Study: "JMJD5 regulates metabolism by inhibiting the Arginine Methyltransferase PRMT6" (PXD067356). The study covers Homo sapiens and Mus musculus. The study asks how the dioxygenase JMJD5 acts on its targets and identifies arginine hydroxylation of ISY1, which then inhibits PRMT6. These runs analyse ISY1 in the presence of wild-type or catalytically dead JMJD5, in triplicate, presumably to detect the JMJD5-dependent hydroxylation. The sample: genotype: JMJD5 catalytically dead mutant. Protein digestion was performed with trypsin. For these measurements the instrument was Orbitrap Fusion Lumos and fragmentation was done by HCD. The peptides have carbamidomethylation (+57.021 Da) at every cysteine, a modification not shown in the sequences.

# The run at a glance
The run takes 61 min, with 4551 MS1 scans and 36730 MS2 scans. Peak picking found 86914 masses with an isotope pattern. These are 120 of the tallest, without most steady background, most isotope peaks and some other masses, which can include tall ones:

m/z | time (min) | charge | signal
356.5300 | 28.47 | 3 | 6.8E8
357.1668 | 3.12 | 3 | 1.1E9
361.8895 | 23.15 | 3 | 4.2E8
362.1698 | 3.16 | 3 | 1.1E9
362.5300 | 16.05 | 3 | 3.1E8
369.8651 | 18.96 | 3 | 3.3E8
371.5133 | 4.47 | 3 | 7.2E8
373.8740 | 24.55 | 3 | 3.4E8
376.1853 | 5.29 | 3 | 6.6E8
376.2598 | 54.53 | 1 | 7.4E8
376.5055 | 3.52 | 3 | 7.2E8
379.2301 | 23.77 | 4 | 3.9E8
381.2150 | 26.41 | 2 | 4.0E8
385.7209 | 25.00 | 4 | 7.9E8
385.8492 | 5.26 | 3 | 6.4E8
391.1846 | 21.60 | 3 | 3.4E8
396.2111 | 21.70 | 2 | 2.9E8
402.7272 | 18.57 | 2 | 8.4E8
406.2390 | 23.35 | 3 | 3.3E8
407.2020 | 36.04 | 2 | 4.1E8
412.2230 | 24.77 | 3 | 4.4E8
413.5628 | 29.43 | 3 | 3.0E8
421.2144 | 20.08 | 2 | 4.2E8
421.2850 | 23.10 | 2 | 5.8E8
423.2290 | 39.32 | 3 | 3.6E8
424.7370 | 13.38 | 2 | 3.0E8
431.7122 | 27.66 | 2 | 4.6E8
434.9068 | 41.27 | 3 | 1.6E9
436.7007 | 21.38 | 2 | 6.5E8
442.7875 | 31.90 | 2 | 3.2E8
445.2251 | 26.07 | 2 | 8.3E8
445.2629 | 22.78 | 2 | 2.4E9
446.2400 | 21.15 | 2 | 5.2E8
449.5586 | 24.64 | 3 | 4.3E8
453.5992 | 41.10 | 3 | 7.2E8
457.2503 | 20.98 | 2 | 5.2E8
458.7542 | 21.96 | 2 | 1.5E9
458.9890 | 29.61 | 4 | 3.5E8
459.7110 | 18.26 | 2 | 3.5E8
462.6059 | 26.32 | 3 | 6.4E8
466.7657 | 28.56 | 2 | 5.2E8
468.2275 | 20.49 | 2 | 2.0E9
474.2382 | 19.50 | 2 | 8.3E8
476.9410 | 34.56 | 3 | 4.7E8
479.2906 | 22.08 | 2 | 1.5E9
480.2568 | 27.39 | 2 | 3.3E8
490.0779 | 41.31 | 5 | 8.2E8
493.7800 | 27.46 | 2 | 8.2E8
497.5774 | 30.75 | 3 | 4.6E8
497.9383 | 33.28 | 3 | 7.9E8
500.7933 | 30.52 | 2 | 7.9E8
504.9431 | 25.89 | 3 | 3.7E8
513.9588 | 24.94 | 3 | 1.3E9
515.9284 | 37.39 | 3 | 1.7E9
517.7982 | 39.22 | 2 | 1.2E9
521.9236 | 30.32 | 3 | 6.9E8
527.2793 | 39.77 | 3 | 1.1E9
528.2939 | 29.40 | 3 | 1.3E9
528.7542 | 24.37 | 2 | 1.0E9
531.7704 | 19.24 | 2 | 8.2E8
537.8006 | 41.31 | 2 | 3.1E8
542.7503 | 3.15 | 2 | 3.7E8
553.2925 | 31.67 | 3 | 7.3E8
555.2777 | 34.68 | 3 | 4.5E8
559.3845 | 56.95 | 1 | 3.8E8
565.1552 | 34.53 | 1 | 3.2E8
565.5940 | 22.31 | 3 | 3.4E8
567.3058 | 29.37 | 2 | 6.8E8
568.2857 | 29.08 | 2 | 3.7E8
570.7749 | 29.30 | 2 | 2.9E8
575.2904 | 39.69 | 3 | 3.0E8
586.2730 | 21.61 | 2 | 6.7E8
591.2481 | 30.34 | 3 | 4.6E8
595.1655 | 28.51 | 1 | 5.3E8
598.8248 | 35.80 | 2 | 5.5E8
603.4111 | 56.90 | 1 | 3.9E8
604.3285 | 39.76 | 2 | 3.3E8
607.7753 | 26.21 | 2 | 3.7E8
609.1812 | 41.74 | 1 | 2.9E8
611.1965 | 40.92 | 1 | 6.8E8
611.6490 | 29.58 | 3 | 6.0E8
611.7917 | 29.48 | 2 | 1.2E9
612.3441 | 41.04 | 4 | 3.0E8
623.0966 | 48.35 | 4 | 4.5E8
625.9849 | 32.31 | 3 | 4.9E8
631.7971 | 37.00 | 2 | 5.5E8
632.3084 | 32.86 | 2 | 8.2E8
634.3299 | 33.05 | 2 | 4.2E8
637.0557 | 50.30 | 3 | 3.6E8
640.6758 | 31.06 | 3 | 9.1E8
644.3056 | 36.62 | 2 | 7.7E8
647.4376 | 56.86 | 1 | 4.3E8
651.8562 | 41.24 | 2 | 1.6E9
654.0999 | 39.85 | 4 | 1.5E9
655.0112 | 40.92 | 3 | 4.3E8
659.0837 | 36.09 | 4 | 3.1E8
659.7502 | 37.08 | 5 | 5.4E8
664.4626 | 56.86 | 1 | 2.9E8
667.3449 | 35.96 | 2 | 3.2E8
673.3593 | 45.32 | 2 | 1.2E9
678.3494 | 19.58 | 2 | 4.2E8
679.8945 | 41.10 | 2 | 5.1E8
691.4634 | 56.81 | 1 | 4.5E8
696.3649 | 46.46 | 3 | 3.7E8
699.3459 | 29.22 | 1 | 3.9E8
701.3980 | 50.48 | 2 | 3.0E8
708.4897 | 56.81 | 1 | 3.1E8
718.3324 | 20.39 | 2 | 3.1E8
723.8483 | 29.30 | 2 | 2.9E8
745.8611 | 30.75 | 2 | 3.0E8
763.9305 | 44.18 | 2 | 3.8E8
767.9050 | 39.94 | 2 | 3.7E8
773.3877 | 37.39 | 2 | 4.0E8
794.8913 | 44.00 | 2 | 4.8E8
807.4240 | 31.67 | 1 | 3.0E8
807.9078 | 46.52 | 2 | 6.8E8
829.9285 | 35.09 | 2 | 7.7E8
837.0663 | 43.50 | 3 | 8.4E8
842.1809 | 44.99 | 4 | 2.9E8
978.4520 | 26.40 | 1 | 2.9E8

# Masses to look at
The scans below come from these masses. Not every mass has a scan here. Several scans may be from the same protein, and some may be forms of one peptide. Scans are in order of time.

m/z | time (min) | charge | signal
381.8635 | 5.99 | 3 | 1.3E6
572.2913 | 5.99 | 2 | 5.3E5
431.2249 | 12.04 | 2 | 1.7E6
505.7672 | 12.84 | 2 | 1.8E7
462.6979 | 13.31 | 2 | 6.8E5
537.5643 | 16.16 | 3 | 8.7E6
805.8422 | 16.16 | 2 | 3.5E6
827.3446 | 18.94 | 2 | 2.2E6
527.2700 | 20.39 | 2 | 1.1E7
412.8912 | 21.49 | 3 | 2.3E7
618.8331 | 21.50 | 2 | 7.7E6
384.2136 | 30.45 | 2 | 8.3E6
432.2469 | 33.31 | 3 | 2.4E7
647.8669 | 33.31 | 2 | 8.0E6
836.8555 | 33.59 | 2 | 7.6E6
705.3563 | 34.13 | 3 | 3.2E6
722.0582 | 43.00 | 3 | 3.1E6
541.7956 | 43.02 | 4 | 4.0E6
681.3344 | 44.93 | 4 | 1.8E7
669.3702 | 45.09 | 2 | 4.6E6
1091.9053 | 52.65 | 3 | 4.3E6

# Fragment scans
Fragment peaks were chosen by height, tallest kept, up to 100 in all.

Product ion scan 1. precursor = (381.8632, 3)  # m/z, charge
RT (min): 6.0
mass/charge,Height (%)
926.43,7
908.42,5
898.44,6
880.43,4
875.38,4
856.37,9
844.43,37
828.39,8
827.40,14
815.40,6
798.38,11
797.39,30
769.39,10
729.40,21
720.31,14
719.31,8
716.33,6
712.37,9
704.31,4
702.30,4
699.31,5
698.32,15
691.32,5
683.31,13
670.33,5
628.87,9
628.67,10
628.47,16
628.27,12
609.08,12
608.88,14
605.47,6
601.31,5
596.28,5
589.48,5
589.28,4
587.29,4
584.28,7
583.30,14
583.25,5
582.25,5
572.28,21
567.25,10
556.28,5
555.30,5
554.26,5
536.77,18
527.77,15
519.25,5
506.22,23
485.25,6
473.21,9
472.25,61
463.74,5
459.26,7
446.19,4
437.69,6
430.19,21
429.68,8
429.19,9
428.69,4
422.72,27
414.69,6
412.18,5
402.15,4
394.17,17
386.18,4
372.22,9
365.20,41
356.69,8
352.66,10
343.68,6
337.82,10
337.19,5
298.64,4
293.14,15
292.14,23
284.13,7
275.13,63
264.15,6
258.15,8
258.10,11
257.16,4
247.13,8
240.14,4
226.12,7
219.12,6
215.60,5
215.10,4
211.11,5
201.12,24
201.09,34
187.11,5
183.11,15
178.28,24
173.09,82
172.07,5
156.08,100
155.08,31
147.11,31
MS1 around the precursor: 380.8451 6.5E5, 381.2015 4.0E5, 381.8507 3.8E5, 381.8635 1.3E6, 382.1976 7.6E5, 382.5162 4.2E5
Annotation:
mz,ion
147.11,y1 +K
372.22,y3 +PQ
459.26,y4 +S
729.40,y6 +NR
365.20,y6^2
844.43,y7 +D
422.72,y7^2
472.25,y8^2 +V
536.77,y9^2 +E
201.09,b2 +AE
257.16,y2-H2O
258.15,y2-NH3
712.37,y6-NH3
356.69,y6-NH3^2
827.40,y7-NH3
463.74,y8-NH3^2
527.77,y9-H2O^2
173.09,a2
386.18,int(DNR)
473.21,int(DNRS)
485.25,int(VDNR)
Candidate sequences:
1. AEVDNRSPQK - 0.99
From: ORC ubiquitin ligase 1 (OBI1, Q5W0B1)

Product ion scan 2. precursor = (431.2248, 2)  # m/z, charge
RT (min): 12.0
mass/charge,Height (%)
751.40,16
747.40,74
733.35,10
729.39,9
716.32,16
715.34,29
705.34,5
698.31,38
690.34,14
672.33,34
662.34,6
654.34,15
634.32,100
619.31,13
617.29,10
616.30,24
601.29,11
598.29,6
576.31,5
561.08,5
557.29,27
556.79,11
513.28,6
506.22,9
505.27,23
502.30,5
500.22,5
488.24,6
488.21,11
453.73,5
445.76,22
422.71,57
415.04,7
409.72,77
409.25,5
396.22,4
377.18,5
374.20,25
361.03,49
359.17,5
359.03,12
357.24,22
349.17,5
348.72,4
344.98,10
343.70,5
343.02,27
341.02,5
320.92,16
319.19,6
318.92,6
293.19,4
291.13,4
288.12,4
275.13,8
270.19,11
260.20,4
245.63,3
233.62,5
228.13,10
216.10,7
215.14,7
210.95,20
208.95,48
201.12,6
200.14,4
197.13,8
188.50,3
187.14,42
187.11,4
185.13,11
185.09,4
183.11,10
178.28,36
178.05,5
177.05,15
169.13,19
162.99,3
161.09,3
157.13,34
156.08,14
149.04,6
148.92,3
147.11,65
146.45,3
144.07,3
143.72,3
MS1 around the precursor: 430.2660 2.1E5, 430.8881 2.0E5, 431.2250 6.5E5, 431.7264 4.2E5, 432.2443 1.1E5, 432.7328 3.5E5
Annotation:
mz,ion
147.11,y1 +K
349.17,y3 +SD
505.27,y4 +R
634.32,y5 +E
747.40,y6 +L
374.20,y6^2
228.13,b2 +(+43.01)-AL
513.28,b4 +ER
715.34,b6 +SD
488.24,y4-NH3
616.30,y5-H2O
617.29,y5-NH3
729.39,y6-H2O
698.31,b6-NH3
200.14,a2
422.71,parent-NH3^2
359.17,int(RSD)
488.21,int(ERSD)
Candidate sequences:
1. (+43.01)-ALERSDK - 0.85
From: ORC ubiquitin ligase 1 (OBI1, Q5W0B1)

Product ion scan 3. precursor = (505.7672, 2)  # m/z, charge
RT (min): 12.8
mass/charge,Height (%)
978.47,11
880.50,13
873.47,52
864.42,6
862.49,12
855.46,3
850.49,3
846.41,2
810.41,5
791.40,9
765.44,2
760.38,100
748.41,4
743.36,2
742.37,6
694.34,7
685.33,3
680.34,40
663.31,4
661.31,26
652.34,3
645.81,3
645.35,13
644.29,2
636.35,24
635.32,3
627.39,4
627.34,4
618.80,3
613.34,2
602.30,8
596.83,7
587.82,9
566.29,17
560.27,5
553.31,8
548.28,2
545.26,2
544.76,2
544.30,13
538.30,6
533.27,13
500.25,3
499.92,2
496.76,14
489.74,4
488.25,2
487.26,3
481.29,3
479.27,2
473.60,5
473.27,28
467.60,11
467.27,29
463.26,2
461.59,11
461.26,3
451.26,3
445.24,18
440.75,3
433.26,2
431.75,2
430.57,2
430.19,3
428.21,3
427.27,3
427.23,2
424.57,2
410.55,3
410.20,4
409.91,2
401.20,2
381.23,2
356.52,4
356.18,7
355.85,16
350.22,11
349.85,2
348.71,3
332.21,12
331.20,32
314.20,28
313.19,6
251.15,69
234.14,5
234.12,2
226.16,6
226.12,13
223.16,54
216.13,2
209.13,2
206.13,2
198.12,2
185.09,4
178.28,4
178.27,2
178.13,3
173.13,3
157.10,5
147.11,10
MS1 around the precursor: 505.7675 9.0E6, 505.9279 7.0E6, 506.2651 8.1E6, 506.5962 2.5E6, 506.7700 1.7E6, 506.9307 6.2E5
Annotation:
mz,ion
147.11,y1 +K
234.14,y2 +S
331.20,y3 +P
445.24,y4 +N
560.27,y5 +D
661.31,y6 +T
760.38,y7 +V
873.47,y8 +L
251.15,b2 +HL
350.22,b3 +V
451.26,b4 +T
566.29,b5 +D
680.34,b6 +N
864.42,b8 +PS
216.13,y2-H2O
313.19,y3-H2O
427.23,y4-H2O
428.21,y4-NH3
644.29,y6-NH3
742.37,y7-H2O
743.36,y7-NH3
855.46,y8-H2O
332.21,b3-H2O
433.26,b4-H2O
548.28,b5-H2O
663.31,b6-NH3
846.41,b8-H2O
223.16,a2
538.30,a5
652.34,a6
496.76,parent-H2O^2
157.10,int(PS-CO)
185.09,int(PS)
430.19,int(VTDN)
Candidate sequences:
1. HLVTDNPSK - 0.99
From: ORC ubiquitin ligase 1 (OBI1, Q5W0B1)

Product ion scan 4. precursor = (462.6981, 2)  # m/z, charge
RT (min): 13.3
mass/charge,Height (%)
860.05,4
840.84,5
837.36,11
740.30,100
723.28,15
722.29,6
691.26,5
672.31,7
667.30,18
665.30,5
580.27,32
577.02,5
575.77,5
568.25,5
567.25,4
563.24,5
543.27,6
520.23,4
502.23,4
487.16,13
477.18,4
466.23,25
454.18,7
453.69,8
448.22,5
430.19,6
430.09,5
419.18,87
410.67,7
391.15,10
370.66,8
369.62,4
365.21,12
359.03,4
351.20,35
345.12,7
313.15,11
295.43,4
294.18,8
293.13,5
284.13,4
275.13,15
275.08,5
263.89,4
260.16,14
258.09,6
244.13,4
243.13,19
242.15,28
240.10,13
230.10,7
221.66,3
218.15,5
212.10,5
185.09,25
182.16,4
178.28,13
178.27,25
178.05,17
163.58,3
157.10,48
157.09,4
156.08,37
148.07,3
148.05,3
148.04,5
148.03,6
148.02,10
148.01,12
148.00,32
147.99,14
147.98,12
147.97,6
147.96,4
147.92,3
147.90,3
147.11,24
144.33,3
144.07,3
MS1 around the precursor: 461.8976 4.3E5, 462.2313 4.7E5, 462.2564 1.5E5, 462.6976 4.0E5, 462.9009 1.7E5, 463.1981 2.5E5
Annotation:
mz,ion
147.11,y1 +K
294.18,y2 +F
351.20,y3 +G
466.23,y4 +N(+0.98)
580.27,y5 +N
740.30,y6 +C
370.66,y6^2
837.36,y7 +P
419.18,y7^2
185.09,b2 +SP
345.12,b3 +C
448.22,y4-H2O
563.24,y5-NH3
723.28,y6-NH3
410.67,y7-NH3^2
157.10,a2
453.69,parent-H2O^2
454.18,parent-NH3^2
230.10,int(PC-CO)
258.09,int(PC)
275.08,int(CN)
487.16,int(PCNN(+0.98))
Candidate sequences:
1. SPCNN(+0.98)GFK - 0.99
From: ORC ubiquitin ligase 1 (OBI1, Q5W0B1)

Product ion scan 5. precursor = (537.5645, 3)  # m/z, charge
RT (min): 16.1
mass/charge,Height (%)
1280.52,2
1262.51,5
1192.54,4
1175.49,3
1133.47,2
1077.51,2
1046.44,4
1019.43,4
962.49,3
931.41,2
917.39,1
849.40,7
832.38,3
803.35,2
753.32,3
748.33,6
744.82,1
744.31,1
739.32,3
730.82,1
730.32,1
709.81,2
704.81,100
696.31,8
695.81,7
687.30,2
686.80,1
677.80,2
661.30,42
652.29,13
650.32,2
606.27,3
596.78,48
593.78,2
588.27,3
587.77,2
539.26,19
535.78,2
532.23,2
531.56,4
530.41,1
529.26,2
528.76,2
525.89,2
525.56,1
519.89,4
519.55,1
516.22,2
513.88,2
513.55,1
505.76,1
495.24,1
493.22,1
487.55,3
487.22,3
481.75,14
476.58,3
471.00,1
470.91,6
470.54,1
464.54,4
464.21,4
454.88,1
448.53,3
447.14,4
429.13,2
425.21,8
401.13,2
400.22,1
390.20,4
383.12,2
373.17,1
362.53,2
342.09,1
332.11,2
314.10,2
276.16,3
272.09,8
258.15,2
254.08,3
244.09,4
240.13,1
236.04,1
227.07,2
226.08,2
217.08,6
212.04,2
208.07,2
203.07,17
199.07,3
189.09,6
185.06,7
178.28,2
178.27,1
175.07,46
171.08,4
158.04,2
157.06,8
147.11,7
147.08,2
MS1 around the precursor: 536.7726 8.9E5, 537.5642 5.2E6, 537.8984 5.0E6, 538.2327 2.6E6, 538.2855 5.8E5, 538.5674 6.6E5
Annotation:
mz,ion
147.11,y1 +K
276.16,y2 +E
390.20,y3 +N
606.27,y5 +SE
849.40,y7 +SR
425.21,y7^2
962.49,y8 +I
481.75,y8^2
1077.51,y9 +D
539.26,y9^2
1192.54,y10 +D
596.78,y10^2
661.30,y11^2 +E
704.81,y12^2 +S
748.33,y13^2 +S
203.07,b2 +DS
258.15,y2-H2O
373.17,y3-NH3
588.27,y5-H2O
832.38,y7-NH3
587.77,y10-H2O^2
652.29,y11-H2O^2
695.81,y12-H2O^2
739.32,y13-H2O^2
185.06,b2-H2O
272.09,b3-H2O
401.13,b4-H2O
175.07,a2
531.56,parent-H2O^3
189.09,int(SE-CO)
199.07,int(SE-H2O)
217.08,int(SE)
226.08,int(EN-H2O)
244.09,int(EN)
314.10,int(SED-H2O)
332.11,int(SED)
447.14,int(SEDD)
696.31,y12-H2O^2+i
Candidate sequences:
1. DSSEDDISRSENEK - 0.99
From: ORC ubiquitin ligase 1 (OBI1, Q5W0B1)

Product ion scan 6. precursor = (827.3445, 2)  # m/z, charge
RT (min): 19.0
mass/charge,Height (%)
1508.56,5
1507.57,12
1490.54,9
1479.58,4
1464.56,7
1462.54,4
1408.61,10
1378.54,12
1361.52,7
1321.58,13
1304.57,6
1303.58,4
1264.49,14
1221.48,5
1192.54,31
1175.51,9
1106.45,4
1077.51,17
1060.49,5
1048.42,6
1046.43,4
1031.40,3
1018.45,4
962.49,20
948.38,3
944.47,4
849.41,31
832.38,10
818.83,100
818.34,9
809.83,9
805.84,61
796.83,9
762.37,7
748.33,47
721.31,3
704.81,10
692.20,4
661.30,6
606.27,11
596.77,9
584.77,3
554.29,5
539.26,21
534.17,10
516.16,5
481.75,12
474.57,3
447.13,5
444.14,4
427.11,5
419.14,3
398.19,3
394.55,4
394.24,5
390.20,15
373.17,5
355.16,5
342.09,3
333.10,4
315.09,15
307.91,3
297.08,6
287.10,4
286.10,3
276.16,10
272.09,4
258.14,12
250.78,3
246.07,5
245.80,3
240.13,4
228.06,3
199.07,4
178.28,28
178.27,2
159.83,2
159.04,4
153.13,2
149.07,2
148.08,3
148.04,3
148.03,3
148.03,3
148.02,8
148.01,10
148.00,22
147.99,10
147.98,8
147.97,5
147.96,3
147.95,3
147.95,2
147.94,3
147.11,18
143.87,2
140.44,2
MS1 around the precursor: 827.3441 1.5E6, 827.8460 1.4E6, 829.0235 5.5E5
Against scan 5, the neutral mass is about 43.00 Da heavier. The peaks in common include that scan's y8^2, y9, y9^2, y10, y10^2, y11^2, y12^2 and y13^2. Shifted by that mass: that scan's b2 to 246.07.
Annotation:
mz,ion
147.11,y1 +K
276.16,y2 +E
390.20,y3 +N
606.27,y5 +SE
762.37,y6 +R
849.41,y7 +S
962.49,y8 +I
481.75,y8^2
1077.51,y9 +D
539.26,y9^2
1192.54,y10 +D
596.77,y10^2
1321.58,y11 +E
661.30,y11^2
1408.61,y12 +S
704.81,y12^2
748.33,y13^2 +S
159.04,b1 +(+43.01)-D
246.07,b2 +S
333.10,b3 +S
692.20,b6 +EDD
1048.42,b9 +ISR
1264.49,b11 +SE
1378.54,b12 +N
1507.57,b13 +E
258.14,y2-H2O
373.17,y3-NH3
832.38,y7-NH3
1060.49,y9-NH3
1175.51,y10-NH3
1303.58,y11-H2O
1304.57,y11-NH3
228.06,b2-H2O
315.09,b3-H2O
444.14,b4-H2O
1031.40,b9-NH3
1361.52,b12-NH3
1490.54,b13-NH3
1479.58,a13
818.34,parent-H2O^2
818.83,parent-NH3^2
419.14,int(SSED)
447.13,int(SEDD)
Candidate sequences:
1. (+43.01)-DSSEDDISRSENEK - 0.90
From: ORC ubiquitin ligase 1 (OBI1, Q5W0B1)

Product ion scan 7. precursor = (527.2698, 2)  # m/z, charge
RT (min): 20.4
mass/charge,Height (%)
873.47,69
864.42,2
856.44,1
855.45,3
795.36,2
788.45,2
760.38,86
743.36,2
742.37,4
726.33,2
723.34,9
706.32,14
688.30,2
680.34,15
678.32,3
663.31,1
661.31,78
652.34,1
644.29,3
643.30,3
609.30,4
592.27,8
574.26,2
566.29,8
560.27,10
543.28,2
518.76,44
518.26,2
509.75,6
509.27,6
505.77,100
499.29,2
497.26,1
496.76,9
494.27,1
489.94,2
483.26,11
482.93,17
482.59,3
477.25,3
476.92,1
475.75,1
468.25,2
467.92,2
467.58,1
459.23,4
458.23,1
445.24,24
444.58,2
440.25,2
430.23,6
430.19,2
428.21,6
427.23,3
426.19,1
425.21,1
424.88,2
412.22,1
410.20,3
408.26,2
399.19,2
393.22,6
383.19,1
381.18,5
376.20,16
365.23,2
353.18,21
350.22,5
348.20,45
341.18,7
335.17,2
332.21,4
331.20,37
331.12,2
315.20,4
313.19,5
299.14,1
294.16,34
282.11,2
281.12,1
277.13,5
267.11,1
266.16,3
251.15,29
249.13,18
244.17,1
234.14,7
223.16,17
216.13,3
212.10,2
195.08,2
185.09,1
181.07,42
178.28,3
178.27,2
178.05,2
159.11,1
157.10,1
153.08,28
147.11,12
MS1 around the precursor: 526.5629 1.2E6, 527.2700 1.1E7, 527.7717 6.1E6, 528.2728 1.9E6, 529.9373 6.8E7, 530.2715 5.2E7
Against scan 3, this peptide measures about 43.01 Da heavier. The peaks in common include scan 3's y1, y2, y3, y4, y5, y6, y7 and y8. Shifted by that mass: scan 3's b2 to 294.16, b3 to 393.22, b4 to 494.27, b5 to 609.30, b6 to 723.34.
Annotation:
mz,ion
147.11,y1 +K
234.14,y2 +S
331.20,y3 +P
445.24,y4 +N
560.27,y5 +D
661.31,y6 +T
760.38,y7 +V
873.47,y8 +L
181.07,b1 +(+43.01)-H
294.16,b2 +L
393.22,b3 +V
494.27,b4 +T
609.30,b5 +D
723.34,b6 +N
216.13,y2-H2O
313.19,y3-H2O
427.23,y4-H2O
428.21,y4-NH3
643.30,y6-H2O
644.29,y6-NH3
742.37,y7-H2O
743.36,y7-NH3
855.45,y8-H2O
856.44,y8-NH3
706.32,b6-NH3
153.08,a1
266.16,a2
365.23,a3
518.26,parent-H2O^2
518.76,parent-NH3^2
157.10,int(PS-CO)
185.09,int(PS)
212.10,int(NP)
281.12,int(NPS-H2O)
299.14,int(NPS)
331.12,int(TDN)
430.19,int(VTDN)
Candidate sequences:
1. (+43.01)-HLVTDNPSK - 0.90
From: ORC ubiquitin ligase 1 (OBI1, Q5W0B1)

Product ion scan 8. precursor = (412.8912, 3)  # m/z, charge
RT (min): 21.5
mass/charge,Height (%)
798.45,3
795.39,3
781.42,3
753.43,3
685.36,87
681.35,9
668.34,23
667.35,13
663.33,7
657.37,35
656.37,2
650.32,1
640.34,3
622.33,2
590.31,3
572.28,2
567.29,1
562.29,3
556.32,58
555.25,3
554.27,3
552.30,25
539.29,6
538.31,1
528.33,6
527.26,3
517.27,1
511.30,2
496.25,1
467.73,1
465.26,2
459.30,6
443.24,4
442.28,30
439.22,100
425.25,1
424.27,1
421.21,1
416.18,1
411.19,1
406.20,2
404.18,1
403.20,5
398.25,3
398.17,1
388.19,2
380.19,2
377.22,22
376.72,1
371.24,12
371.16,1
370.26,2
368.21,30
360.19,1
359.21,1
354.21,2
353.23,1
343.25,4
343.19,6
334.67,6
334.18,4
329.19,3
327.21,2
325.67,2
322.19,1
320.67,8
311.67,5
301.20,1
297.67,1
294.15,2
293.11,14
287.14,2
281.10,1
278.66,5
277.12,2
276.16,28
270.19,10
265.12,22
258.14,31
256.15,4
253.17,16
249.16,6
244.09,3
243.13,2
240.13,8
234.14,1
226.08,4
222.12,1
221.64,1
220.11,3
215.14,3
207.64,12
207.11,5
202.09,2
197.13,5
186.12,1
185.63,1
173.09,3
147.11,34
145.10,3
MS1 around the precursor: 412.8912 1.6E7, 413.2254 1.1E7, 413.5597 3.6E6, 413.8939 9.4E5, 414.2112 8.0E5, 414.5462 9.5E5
Annotation:
mz,ion
147.11,y1 +K
276.16,y2 +E
439.22,y3 +Y
220.11,y3^2
552.30,y4 +I
681.35,y5 +E
795.39,y6 +N
562.29,y9^2 +RTA
270.19,b2 +LR
371.24,b3 +T
186.12,b3^2
442.28,b4 +A
221.64,b4^2
556.32,b5 +N
278.66,b5^2
685.36,b6 +E
343.19,b6^2
798.45,b7 +I
258.14,y2-H2O
421.21,y3-H2O
663.33,y5-H2O
253.17,b2-NH3
353.23,b3-H2O
354.21,b3-NH3
424.27,b4-H2O
425.25,b4-NH3
538.31,b5-H2O
539.29,b5-NH3
667.35,b6-H2O
668.34,b6-NH3
334.18,b6-H2O^2
334.67,b6-NH3^2
781.42,b7-NH3
343.25,a3
528.33,a5
657.37,a6
145.10,int(TA-CO)
173.09,int(TA)
215.14,int(EI-CO)
226.08,int(NE-H2O)
243.13,int(EI)
244.09,int(NE)
265.12,int(YE-CO)
287.14,int(TAN)
293.11,int(YE)
388.19,int(EIY-H2O)
406.20,int(EIY)
416.18,int(TANE)
443.24,int(RTAN)
Candidate sequences:
1. LRTANEIYEK - 0.99
From: ORC ubiquitin ligase 1 (OBI1, Q5W0B1)

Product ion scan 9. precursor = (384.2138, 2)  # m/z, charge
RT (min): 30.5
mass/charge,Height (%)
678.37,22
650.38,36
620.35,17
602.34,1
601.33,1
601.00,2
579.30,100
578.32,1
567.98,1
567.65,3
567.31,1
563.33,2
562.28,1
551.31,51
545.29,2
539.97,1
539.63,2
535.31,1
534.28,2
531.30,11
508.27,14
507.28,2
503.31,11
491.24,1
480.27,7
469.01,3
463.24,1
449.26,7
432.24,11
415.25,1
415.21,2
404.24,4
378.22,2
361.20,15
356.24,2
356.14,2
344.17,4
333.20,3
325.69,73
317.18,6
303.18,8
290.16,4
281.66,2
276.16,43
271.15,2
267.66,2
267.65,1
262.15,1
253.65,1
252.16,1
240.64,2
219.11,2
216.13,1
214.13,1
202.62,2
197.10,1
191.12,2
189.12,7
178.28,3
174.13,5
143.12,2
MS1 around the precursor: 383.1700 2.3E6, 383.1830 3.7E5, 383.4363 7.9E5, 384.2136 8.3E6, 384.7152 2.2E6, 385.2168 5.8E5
Annotation:
mz,ion
189.12,y2 +VA
563.33,y5 +RFA
620.35,y6 +G
361.20,b3 +FGR
508.27,b4 +F
579.30,b5 +A
290.16,b5^2
678.37,b6 +V
344.17,b3-NH3
491.24,b4-NH3
562.28,b5-NH3
333.20,a3
480.27,a4
551.31,a5
650.38,a6
432.24,int(GRFA)
Candidate sequences:
1. FGRFAVA - 0.99
From: ORC ubiquitin ligase 1 (OBI1, Q5W0B1)

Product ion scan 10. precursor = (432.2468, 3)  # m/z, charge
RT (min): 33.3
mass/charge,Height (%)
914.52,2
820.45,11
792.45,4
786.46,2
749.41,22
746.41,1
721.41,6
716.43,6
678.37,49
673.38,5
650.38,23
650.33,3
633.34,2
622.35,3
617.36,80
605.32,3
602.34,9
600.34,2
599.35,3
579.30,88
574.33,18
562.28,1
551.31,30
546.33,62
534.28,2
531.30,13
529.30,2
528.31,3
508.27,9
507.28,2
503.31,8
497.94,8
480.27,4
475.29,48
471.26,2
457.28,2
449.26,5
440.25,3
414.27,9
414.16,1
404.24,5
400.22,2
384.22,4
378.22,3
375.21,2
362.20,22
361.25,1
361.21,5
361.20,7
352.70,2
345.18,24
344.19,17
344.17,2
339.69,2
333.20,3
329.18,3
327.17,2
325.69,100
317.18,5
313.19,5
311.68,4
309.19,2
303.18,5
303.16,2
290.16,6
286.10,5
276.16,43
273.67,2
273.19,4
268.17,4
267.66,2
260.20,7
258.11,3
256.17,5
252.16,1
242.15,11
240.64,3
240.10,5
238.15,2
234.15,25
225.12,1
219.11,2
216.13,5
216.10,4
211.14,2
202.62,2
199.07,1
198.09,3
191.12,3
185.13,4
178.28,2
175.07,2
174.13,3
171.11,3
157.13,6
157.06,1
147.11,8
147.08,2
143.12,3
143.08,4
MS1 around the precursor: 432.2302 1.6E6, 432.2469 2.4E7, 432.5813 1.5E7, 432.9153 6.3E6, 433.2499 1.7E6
Against scan 9, this peptide measures about 527.31 Da heavier. Recurring here: scan 9's b3, b4, b5, b5^2 and b6. Moved by the same mass: scan 9's y2 to 716.43 (y7 here).
Annotation:
mz,ion
147.11,y1 +K
234.15,y2 +S
362.20,y3 +Q
475.29,y4 +L
238.15,y4^2
546.33,y5 +A
273.67,y5^2
617.36,y6 +A
309.19,y6^2
716.43,y7 +V
574.33,y11^2
361.20,b3 +FGR
508.27,b4 +F
579.30,b5 +A
290.16,b5^2
678.37,b6 +V
339.69,b6^2
749.41,b7 +A
375.21,b7^2
820.45,b8 +A
531.30,b10^2 +LQ
216.13,y2-H2O
344.19,y3-H2O
345.18,y3-NH3
457.28,y4-H2O
528.31,y5-H2O
529.30,y5-NH3
599.35,y6-H2O
600.34,y6-NH3
344.17,b3-NH3
562.28,b5-NH3
333.20,a3
480.27,a4
551.31,a5
650.38,a6
721.41,a7
792.45,a8
143.08,int(AA)
143.12,int(AV-CO)
157.13,int(AL-CO)
171.11,int(AV)
185.13,int(AL)
191.12,int(FA-CO)
198.09,int(QS-H2O)
216.10,int(QS)
219.11,int(FA)
242.15,int(LQ)
256.17,int(AAL)
313.19,int(ALQ)
329.18,int(LQS)
384.22,int(AALQ)
400.22,int(ALQS)
Candidate sequences:
1. FGRFAVAALQSK - 0.99
From: ORC ubiquitin ligase 1 (OBI1, Q5W0B1)

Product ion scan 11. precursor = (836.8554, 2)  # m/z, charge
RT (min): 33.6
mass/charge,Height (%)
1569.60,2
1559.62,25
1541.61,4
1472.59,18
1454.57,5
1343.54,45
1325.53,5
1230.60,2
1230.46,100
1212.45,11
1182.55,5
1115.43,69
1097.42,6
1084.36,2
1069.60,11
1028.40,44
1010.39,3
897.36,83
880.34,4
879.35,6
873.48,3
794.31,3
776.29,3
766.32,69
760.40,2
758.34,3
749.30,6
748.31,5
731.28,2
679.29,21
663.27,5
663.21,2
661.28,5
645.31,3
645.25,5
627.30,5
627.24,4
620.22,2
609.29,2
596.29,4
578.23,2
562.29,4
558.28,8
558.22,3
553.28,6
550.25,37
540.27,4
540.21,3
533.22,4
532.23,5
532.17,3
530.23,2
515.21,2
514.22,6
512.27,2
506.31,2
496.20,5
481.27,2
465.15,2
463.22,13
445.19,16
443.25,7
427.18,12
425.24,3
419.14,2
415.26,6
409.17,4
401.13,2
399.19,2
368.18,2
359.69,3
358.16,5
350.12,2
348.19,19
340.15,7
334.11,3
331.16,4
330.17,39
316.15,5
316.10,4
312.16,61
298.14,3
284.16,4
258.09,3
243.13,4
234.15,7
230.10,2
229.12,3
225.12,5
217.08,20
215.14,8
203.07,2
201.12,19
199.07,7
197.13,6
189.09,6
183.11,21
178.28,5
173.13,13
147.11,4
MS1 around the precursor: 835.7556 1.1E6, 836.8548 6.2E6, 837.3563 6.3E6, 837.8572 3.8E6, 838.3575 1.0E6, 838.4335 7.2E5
Annotation:
mz,ion
147.11,y1 +K
234.15,y2 +S
348.19,y3 +N
463.22,y4 +D
550.25,y5 +S
679.29,y6 +E
766.32,y7 +S
897.36,y8 +M
1028.40,y9 +M
1115.43,y10 +S
558.22,y10^2
1230.46,y11 +D
1343.54,y12 +L
1472.59,y13 +E
1559.62,y14 +S
201.12,b2 +IS
330.17,b3 +E
443.25,b4 +L
558.28,b5 +D
645.31,b6 +S
1325.53,b12
331.16,y3-NH3
533.22,y5-NH3
661.28,y6-H2O
748.31,y7-H2O
749.30,y7-NH3
879.35,y8-H2O
880.34,y8-NH3
1010.39,y9-H2O
1097.42,y10-H2O
1212.45,y11-H2O
663.27,y12-H2O^2
1454.57,y13-H2O
1541.61,y14-H2O
183.11,b2-H2O
312.16,b3-H2O
425.24,b4-H2O
540.27,b5-H2O
627.30,b6-H2O
758.34,b7-H2O
173.13,a2
415.26,a4
189.09,int(SE-CO)
199.07,int(SE-H2O)
203.07,int(DS)
215.14,int(EL-CO)
217.08,int(SE)
225.12,int(EL-H2O)
229.12,int(LD)
243.13,int(EL)
298.14,int(LDS-H2O)
316.10,int(DSM-H2O)
316.15,int(LDS)
334.11,int(DSM)
340.15,int(ELD-H2O)
350.12,int(SMM)
358.16,int(ELD)
419.14,int(SESD)
445.19,int(SELD)
465.15,int(DSMM)
Candidate sequences:
1. ISELDSMMSESDNSK - 0.99
From: ORC ubiquitin ligase 1 (OBI1, Q5W0B1)

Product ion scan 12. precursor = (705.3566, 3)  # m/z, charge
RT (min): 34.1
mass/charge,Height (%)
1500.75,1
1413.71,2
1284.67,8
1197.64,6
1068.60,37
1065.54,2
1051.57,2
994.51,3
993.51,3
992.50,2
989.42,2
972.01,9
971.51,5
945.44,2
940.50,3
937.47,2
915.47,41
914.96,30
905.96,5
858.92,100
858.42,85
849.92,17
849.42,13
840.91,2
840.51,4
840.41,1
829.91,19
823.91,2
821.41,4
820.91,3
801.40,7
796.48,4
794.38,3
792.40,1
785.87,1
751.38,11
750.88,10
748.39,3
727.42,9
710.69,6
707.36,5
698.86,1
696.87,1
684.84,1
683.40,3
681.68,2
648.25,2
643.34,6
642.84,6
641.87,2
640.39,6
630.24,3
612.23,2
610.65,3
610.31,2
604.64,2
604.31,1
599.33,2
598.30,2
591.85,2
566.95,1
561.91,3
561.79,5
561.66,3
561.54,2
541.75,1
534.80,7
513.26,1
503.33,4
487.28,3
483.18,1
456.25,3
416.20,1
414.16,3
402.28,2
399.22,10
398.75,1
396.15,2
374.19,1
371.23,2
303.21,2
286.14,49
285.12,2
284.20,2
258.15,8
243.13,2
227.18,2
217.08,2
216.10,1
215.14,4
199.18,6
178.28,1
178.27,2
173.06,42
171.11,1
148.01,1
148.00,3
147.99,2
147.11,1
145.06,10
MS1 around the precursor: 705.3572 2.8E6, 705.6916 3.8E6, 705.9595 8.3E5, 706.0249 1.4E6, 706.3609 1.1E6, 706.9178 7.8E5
Annotation:
mz,ion
147.11,y1 +K
303.21,y2 +R
402.28,y3 +V
503.33,y4 +T
640.39,y5 +H
727.42,y6 +S
840.51,y7 +L
1068.60,y9 +PM
534.80,y9^2
1197.64,y10 +E
599.33,y10^2
1284.67,y11 +S
642.84,y11^2
1413.71,y12 +E
707.36,y12^2
1500.75,y13 +S
750.88,y13^2
801.40,y14^2 +T
829.91,y15^2 +G
858.42,y16^2 +G
914.96,y17^2 +I
610.31,y17^3
971.51,y18^2 +I
173.06,b1 +(+43.01)-E
286.14,b2 +I
399.22,b3 +I
456.25,b4 +G
513.26,b5 +G
1051.57,y9-NH3
792.40,y14-H2O^2
820.91,y15-H2O^2
849.42,y16-H2O^2
849.92,y16-NH3^2
905.96,y17-H2O^2
145.06,a1
258.15,a2
371.23,a3
171.11,int(IG)
199.18,int(II-CO)
216.10,int(GGT)
217.08,int(SE)
227.18,int(II)
284.20,int(IIG)
610.65,y17^3+i
643.34,y11^2+i
751.38,y13^2+i
821.41,y15-H2O^2+i
858.92,y16^2+i
915.47,y17^2+i
972.01,y18^2+i
Candidate sequences:
1. (+43.01)-EIIGGTSESEPMLSHTVRK - 0.90
From: ORC ubiquitin ligase 1 (OBI1, Q5W0B1)

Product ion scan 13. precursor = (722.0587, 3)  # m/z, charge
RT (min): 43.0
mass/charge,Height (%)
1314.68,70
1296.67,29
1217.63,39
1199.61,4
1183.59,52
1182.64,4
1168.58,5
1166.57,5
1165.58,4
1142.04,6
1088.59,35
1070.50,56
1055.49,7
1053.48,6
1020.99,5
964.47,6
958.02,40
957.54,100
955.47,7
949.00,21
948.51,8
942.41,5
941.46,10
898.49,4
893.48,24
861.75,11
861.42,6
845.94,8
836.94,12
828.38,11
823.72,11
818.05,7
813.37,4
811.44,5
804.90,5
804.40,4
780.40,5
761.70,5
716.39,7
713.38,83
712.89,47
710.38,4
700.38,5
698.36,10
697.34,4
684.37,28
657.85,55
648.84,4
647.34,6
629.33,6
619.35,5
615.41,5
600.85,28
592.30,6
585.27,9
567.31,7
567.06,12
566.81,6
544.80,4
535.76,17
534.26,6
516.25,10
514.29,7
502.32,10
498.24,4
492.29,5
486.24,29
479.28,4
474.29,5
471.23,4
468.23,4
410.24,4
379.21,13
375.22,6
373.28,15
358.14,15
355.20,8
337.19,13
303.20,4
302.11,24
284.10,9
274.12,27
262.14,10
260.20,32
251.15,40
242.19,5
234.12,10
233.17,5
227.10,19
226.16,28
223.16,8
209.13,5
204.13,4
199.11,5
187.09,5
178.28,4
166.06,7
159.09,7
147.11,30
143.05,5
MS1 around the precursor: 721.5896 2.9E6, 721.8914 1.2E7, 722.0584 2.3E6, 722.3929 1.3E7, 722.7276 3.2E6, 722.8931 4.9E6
Annotation:
mz,ion
147.11,y1 +K
262.14,y2 +D
375.22,y3 +L
474.29,y4 +V
600.85,y10^2
780.40,y13^2 +DED
836.94,y14^2 +L
893.48,y15^2 +L
684.37,y17^3 +HQ
251.15,b2 +LH
379.21,b3 +Q
492.29,b4 +L
964.47,b8
845.94,b14^2
948.51,y16-H2O^2
949.00,y16-NH3^2
223.16,a2
716.39,parent-NH3^3
Candidate sequences:
1. LHQLLDEDLRQTVEVLDK - 0.99
From: E3 ubiquitin-protein ligase TRIM8 (TRIM8, Q9BZR9)

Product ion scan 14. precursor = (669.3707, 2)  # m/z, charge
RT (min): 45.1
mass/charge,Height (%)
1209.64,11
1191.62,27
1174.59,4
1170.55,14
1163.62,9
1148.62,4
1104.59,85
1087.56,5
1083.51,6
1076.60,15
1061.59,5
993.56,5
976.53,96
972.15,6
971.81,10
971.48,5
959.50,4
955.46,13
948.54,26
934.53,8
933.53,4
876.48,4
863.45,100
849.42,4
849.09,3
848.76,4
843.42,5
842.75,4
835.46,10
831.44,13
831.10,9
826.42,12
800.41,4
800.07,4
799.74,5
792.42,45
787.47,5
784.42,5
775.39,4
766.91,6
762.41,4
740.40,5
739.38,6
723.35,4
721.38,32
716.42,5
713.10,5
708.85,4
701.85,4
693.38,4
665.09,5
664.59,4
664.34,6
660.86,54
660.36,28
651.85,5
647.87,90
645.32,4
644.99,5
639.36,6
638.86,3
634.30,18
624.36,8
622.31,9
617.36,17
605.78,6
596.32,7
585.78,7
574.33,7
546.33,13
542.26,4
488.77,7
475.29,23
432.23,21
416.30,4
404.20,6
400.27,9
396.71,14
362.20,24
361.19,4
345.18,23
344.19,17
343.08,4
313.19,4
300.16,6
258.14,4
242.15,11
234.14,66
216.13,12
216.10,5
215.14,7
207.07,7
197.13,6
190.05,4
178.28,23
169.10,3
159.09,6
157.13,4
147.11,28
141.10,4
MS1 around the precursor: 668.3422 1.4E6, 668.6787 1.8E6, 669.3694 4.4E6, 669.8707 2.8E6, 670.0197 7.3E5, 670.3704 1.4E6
Relative to scan 10, the neutral mass is about 43.01 Da heavier. Shared peaks include scan 10's y1, y2, y3, y4, y5, y6, y7 and y11^2. Shifted by that mass, divided by the ion's charge: scan 10's b3 to 404.20, b5 to 622.31, b6 to 721.38, b6^2 to 361.19, b7 to 792.42.
Annotation:
mz,ion
147.11,y1 +K
234.14,y2 +S
362.20,y3 +Q
475.29,y4 +L
546.33,y5 +A
617.36,y6 +A
716.42,y7 +V
787.47,y8 +A
934.53,y9 +F
574.33,y11^2 +GR
404.20,b3 +(+43.01)-FGR
622.31,b5 +FA
721.38,b6 +V
361.19,b6^2
792.42,b7 +A
396.71,b7^2
863.45,b8 +A
432.23,b8^2
976.53,b9 +L
488.77,b9^2
1104.59,b10 +Q
1191.62,b11 +S
596.32,b11^2
216.13,y2-H2O
344.19,y3-H2O
345.18,y3-NH3
775.39,b7-NH3
959.50,b9-NH3
1087.56,b10-NH3
1174.59,b11-NH3
693.38,a6
835.46,a8
948.54,a9
1076.60,a10
660.36,parent-H2O^2
660.86,parent-NH3^2
216.10,int(QS)
242.15,int(LQ)
313.19,int(ALQ)
Candidate sequences:
1. (+43.01)-FGRFAVAALQSK - 0.85
From: ORC ubiquitin ligase 1 (OBI1, Q5W0B1)

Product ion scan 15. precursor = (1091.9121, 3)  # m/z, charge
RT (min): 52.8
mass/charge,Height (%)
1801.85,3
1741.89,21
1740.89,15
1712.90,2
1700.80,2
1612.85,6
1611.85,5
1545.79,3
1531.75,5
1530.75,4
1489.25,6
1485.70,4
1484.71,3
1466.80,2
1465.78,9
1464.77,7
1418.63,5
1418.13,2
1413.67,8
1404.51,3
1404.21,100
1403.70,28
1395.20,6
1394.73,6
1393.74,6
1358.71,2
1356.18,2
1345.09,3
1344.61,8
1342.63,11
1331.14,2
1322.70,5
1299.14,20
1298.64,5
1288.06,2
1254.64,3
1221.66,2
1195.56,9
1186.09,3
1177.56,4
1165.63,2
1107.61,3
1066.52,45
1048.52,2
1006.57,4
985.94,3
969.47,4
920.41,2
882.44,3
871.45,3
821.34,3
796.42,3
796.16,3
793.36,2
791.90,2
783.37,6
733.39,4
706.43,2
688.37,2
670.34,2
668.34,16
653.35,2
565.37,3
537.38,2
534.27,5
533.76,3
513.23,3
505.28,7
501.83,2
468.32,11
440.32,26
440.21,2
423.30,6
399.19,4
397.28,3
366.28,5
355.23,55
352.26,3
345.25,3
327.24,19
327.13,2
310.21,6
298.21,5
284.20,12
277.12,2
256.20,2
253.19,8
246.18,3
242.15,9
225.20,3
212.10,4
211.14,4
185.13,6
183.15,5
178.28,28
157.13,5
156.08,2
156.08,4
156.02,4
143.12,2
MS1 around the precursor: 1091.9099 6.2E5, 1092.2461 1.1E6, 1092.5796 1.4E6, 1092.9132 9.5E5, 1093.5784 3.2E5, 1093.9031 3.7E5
Annotation:
mz,ion
246.18,y2 +VK
345.25,y3 +V
505.28,y4 +C
668.34,y5 +Y
783.37,y6 +D
882.44,y7 +V
969.47,y8 +S
1066.52,y9 +P
533.76,y9^2
1195.56,y10 +E
1342.63,y11 +F
1413.67,y12 +A
1484.71,y13 +A
1298.64,y24^2
1403.70,y26^2 +PL
185.13,b2 +LA
298.21,b3 +L
355.23,b4 +G
468.32,b5 +I
565.37,b6 +P
327.24,y3-H2O
1048.52,y9-H2O
1177.56,y10-H2O
1395.20,y26-NH3^2
157.13,a2
440.32,a5
537.38,a6
242.15,int(ALG)
284.20,int(LGI)
399.19,int(PSVD)
706.43,int(PLPELR)
1485.70,y13+i
Candidate sequences:
1. LALGIPLPELRNSVTGGTAAFEPSVDYCVVK - 0.99
From: Multifunctional protein CAD (CAD, P27708)

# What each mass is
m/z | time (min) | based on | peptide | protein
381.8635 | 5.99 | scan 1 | AEVDNRSPQK | OBI1
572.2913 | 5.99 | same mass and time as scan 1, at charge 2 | AEVDNRSPQK | OBI1
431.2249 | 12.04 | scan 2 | (+43.01)-ALERSDK | OBI1
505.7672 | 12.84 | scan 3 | HLVTDNPSK | OBI1
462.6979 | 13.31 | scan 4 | SPCNN(+0.98)GFK | OBI1
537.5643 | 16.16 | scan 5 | DSSEDDISRSENEK | OBI1
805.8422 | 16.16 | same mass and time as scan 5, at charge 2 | DSSEDDISRSENEK | OBI1
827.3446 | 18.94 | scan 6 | (+43.01)-DSSEDDISRSENEK | OBI1
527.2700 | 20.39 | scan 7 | (+43.01)-HLVTDNPSK | OBI1
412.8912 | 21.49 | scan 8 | LRTANEIYEK | OBI1
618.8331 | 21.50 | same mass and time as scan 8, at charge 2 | LRTANEIYEK | OBI1
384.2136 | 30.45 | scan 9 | FGRFAVA | OBI1
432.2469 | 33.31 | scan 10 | FGRFAVAALQSK | OBI1
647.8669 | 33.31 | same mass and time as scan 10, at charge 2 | FGRFAVAALQSK | OBI1
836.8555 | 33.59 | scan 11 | ISELDSMMSESDNSK | OBI1
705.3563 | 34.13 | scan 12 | (+43.01)-EIIGGTSESEPMLSHTVRK | OBI1
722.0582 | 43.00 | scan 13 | LHQLLDEDLRQTVEVLDK | TRIM8
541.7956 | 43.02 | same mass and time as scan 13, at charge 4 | LHQLLDEDLRQTVEVLDK | TRIM8
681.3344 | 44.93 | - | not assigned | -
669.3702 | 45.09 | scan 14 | (+43.01)-FGRFAVAALQSK | OBI1
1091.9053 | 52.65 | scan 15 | LALGIPLPELRNSVTGGTAAFEPSVDYCVVK | CAD

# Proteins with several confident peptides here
- Scans 1, 2, 3, 4, 5, 6, 7, 8, 9, 10, 11, 12 and 14: 10 peptides of ORC ubiquitin ligase 1 (OBI1, Q5W0B1). These scans cover residues 67-85, 143-151, 164-173, 204-225, 239-245, 441-454 and 538-560 of its 726 residues.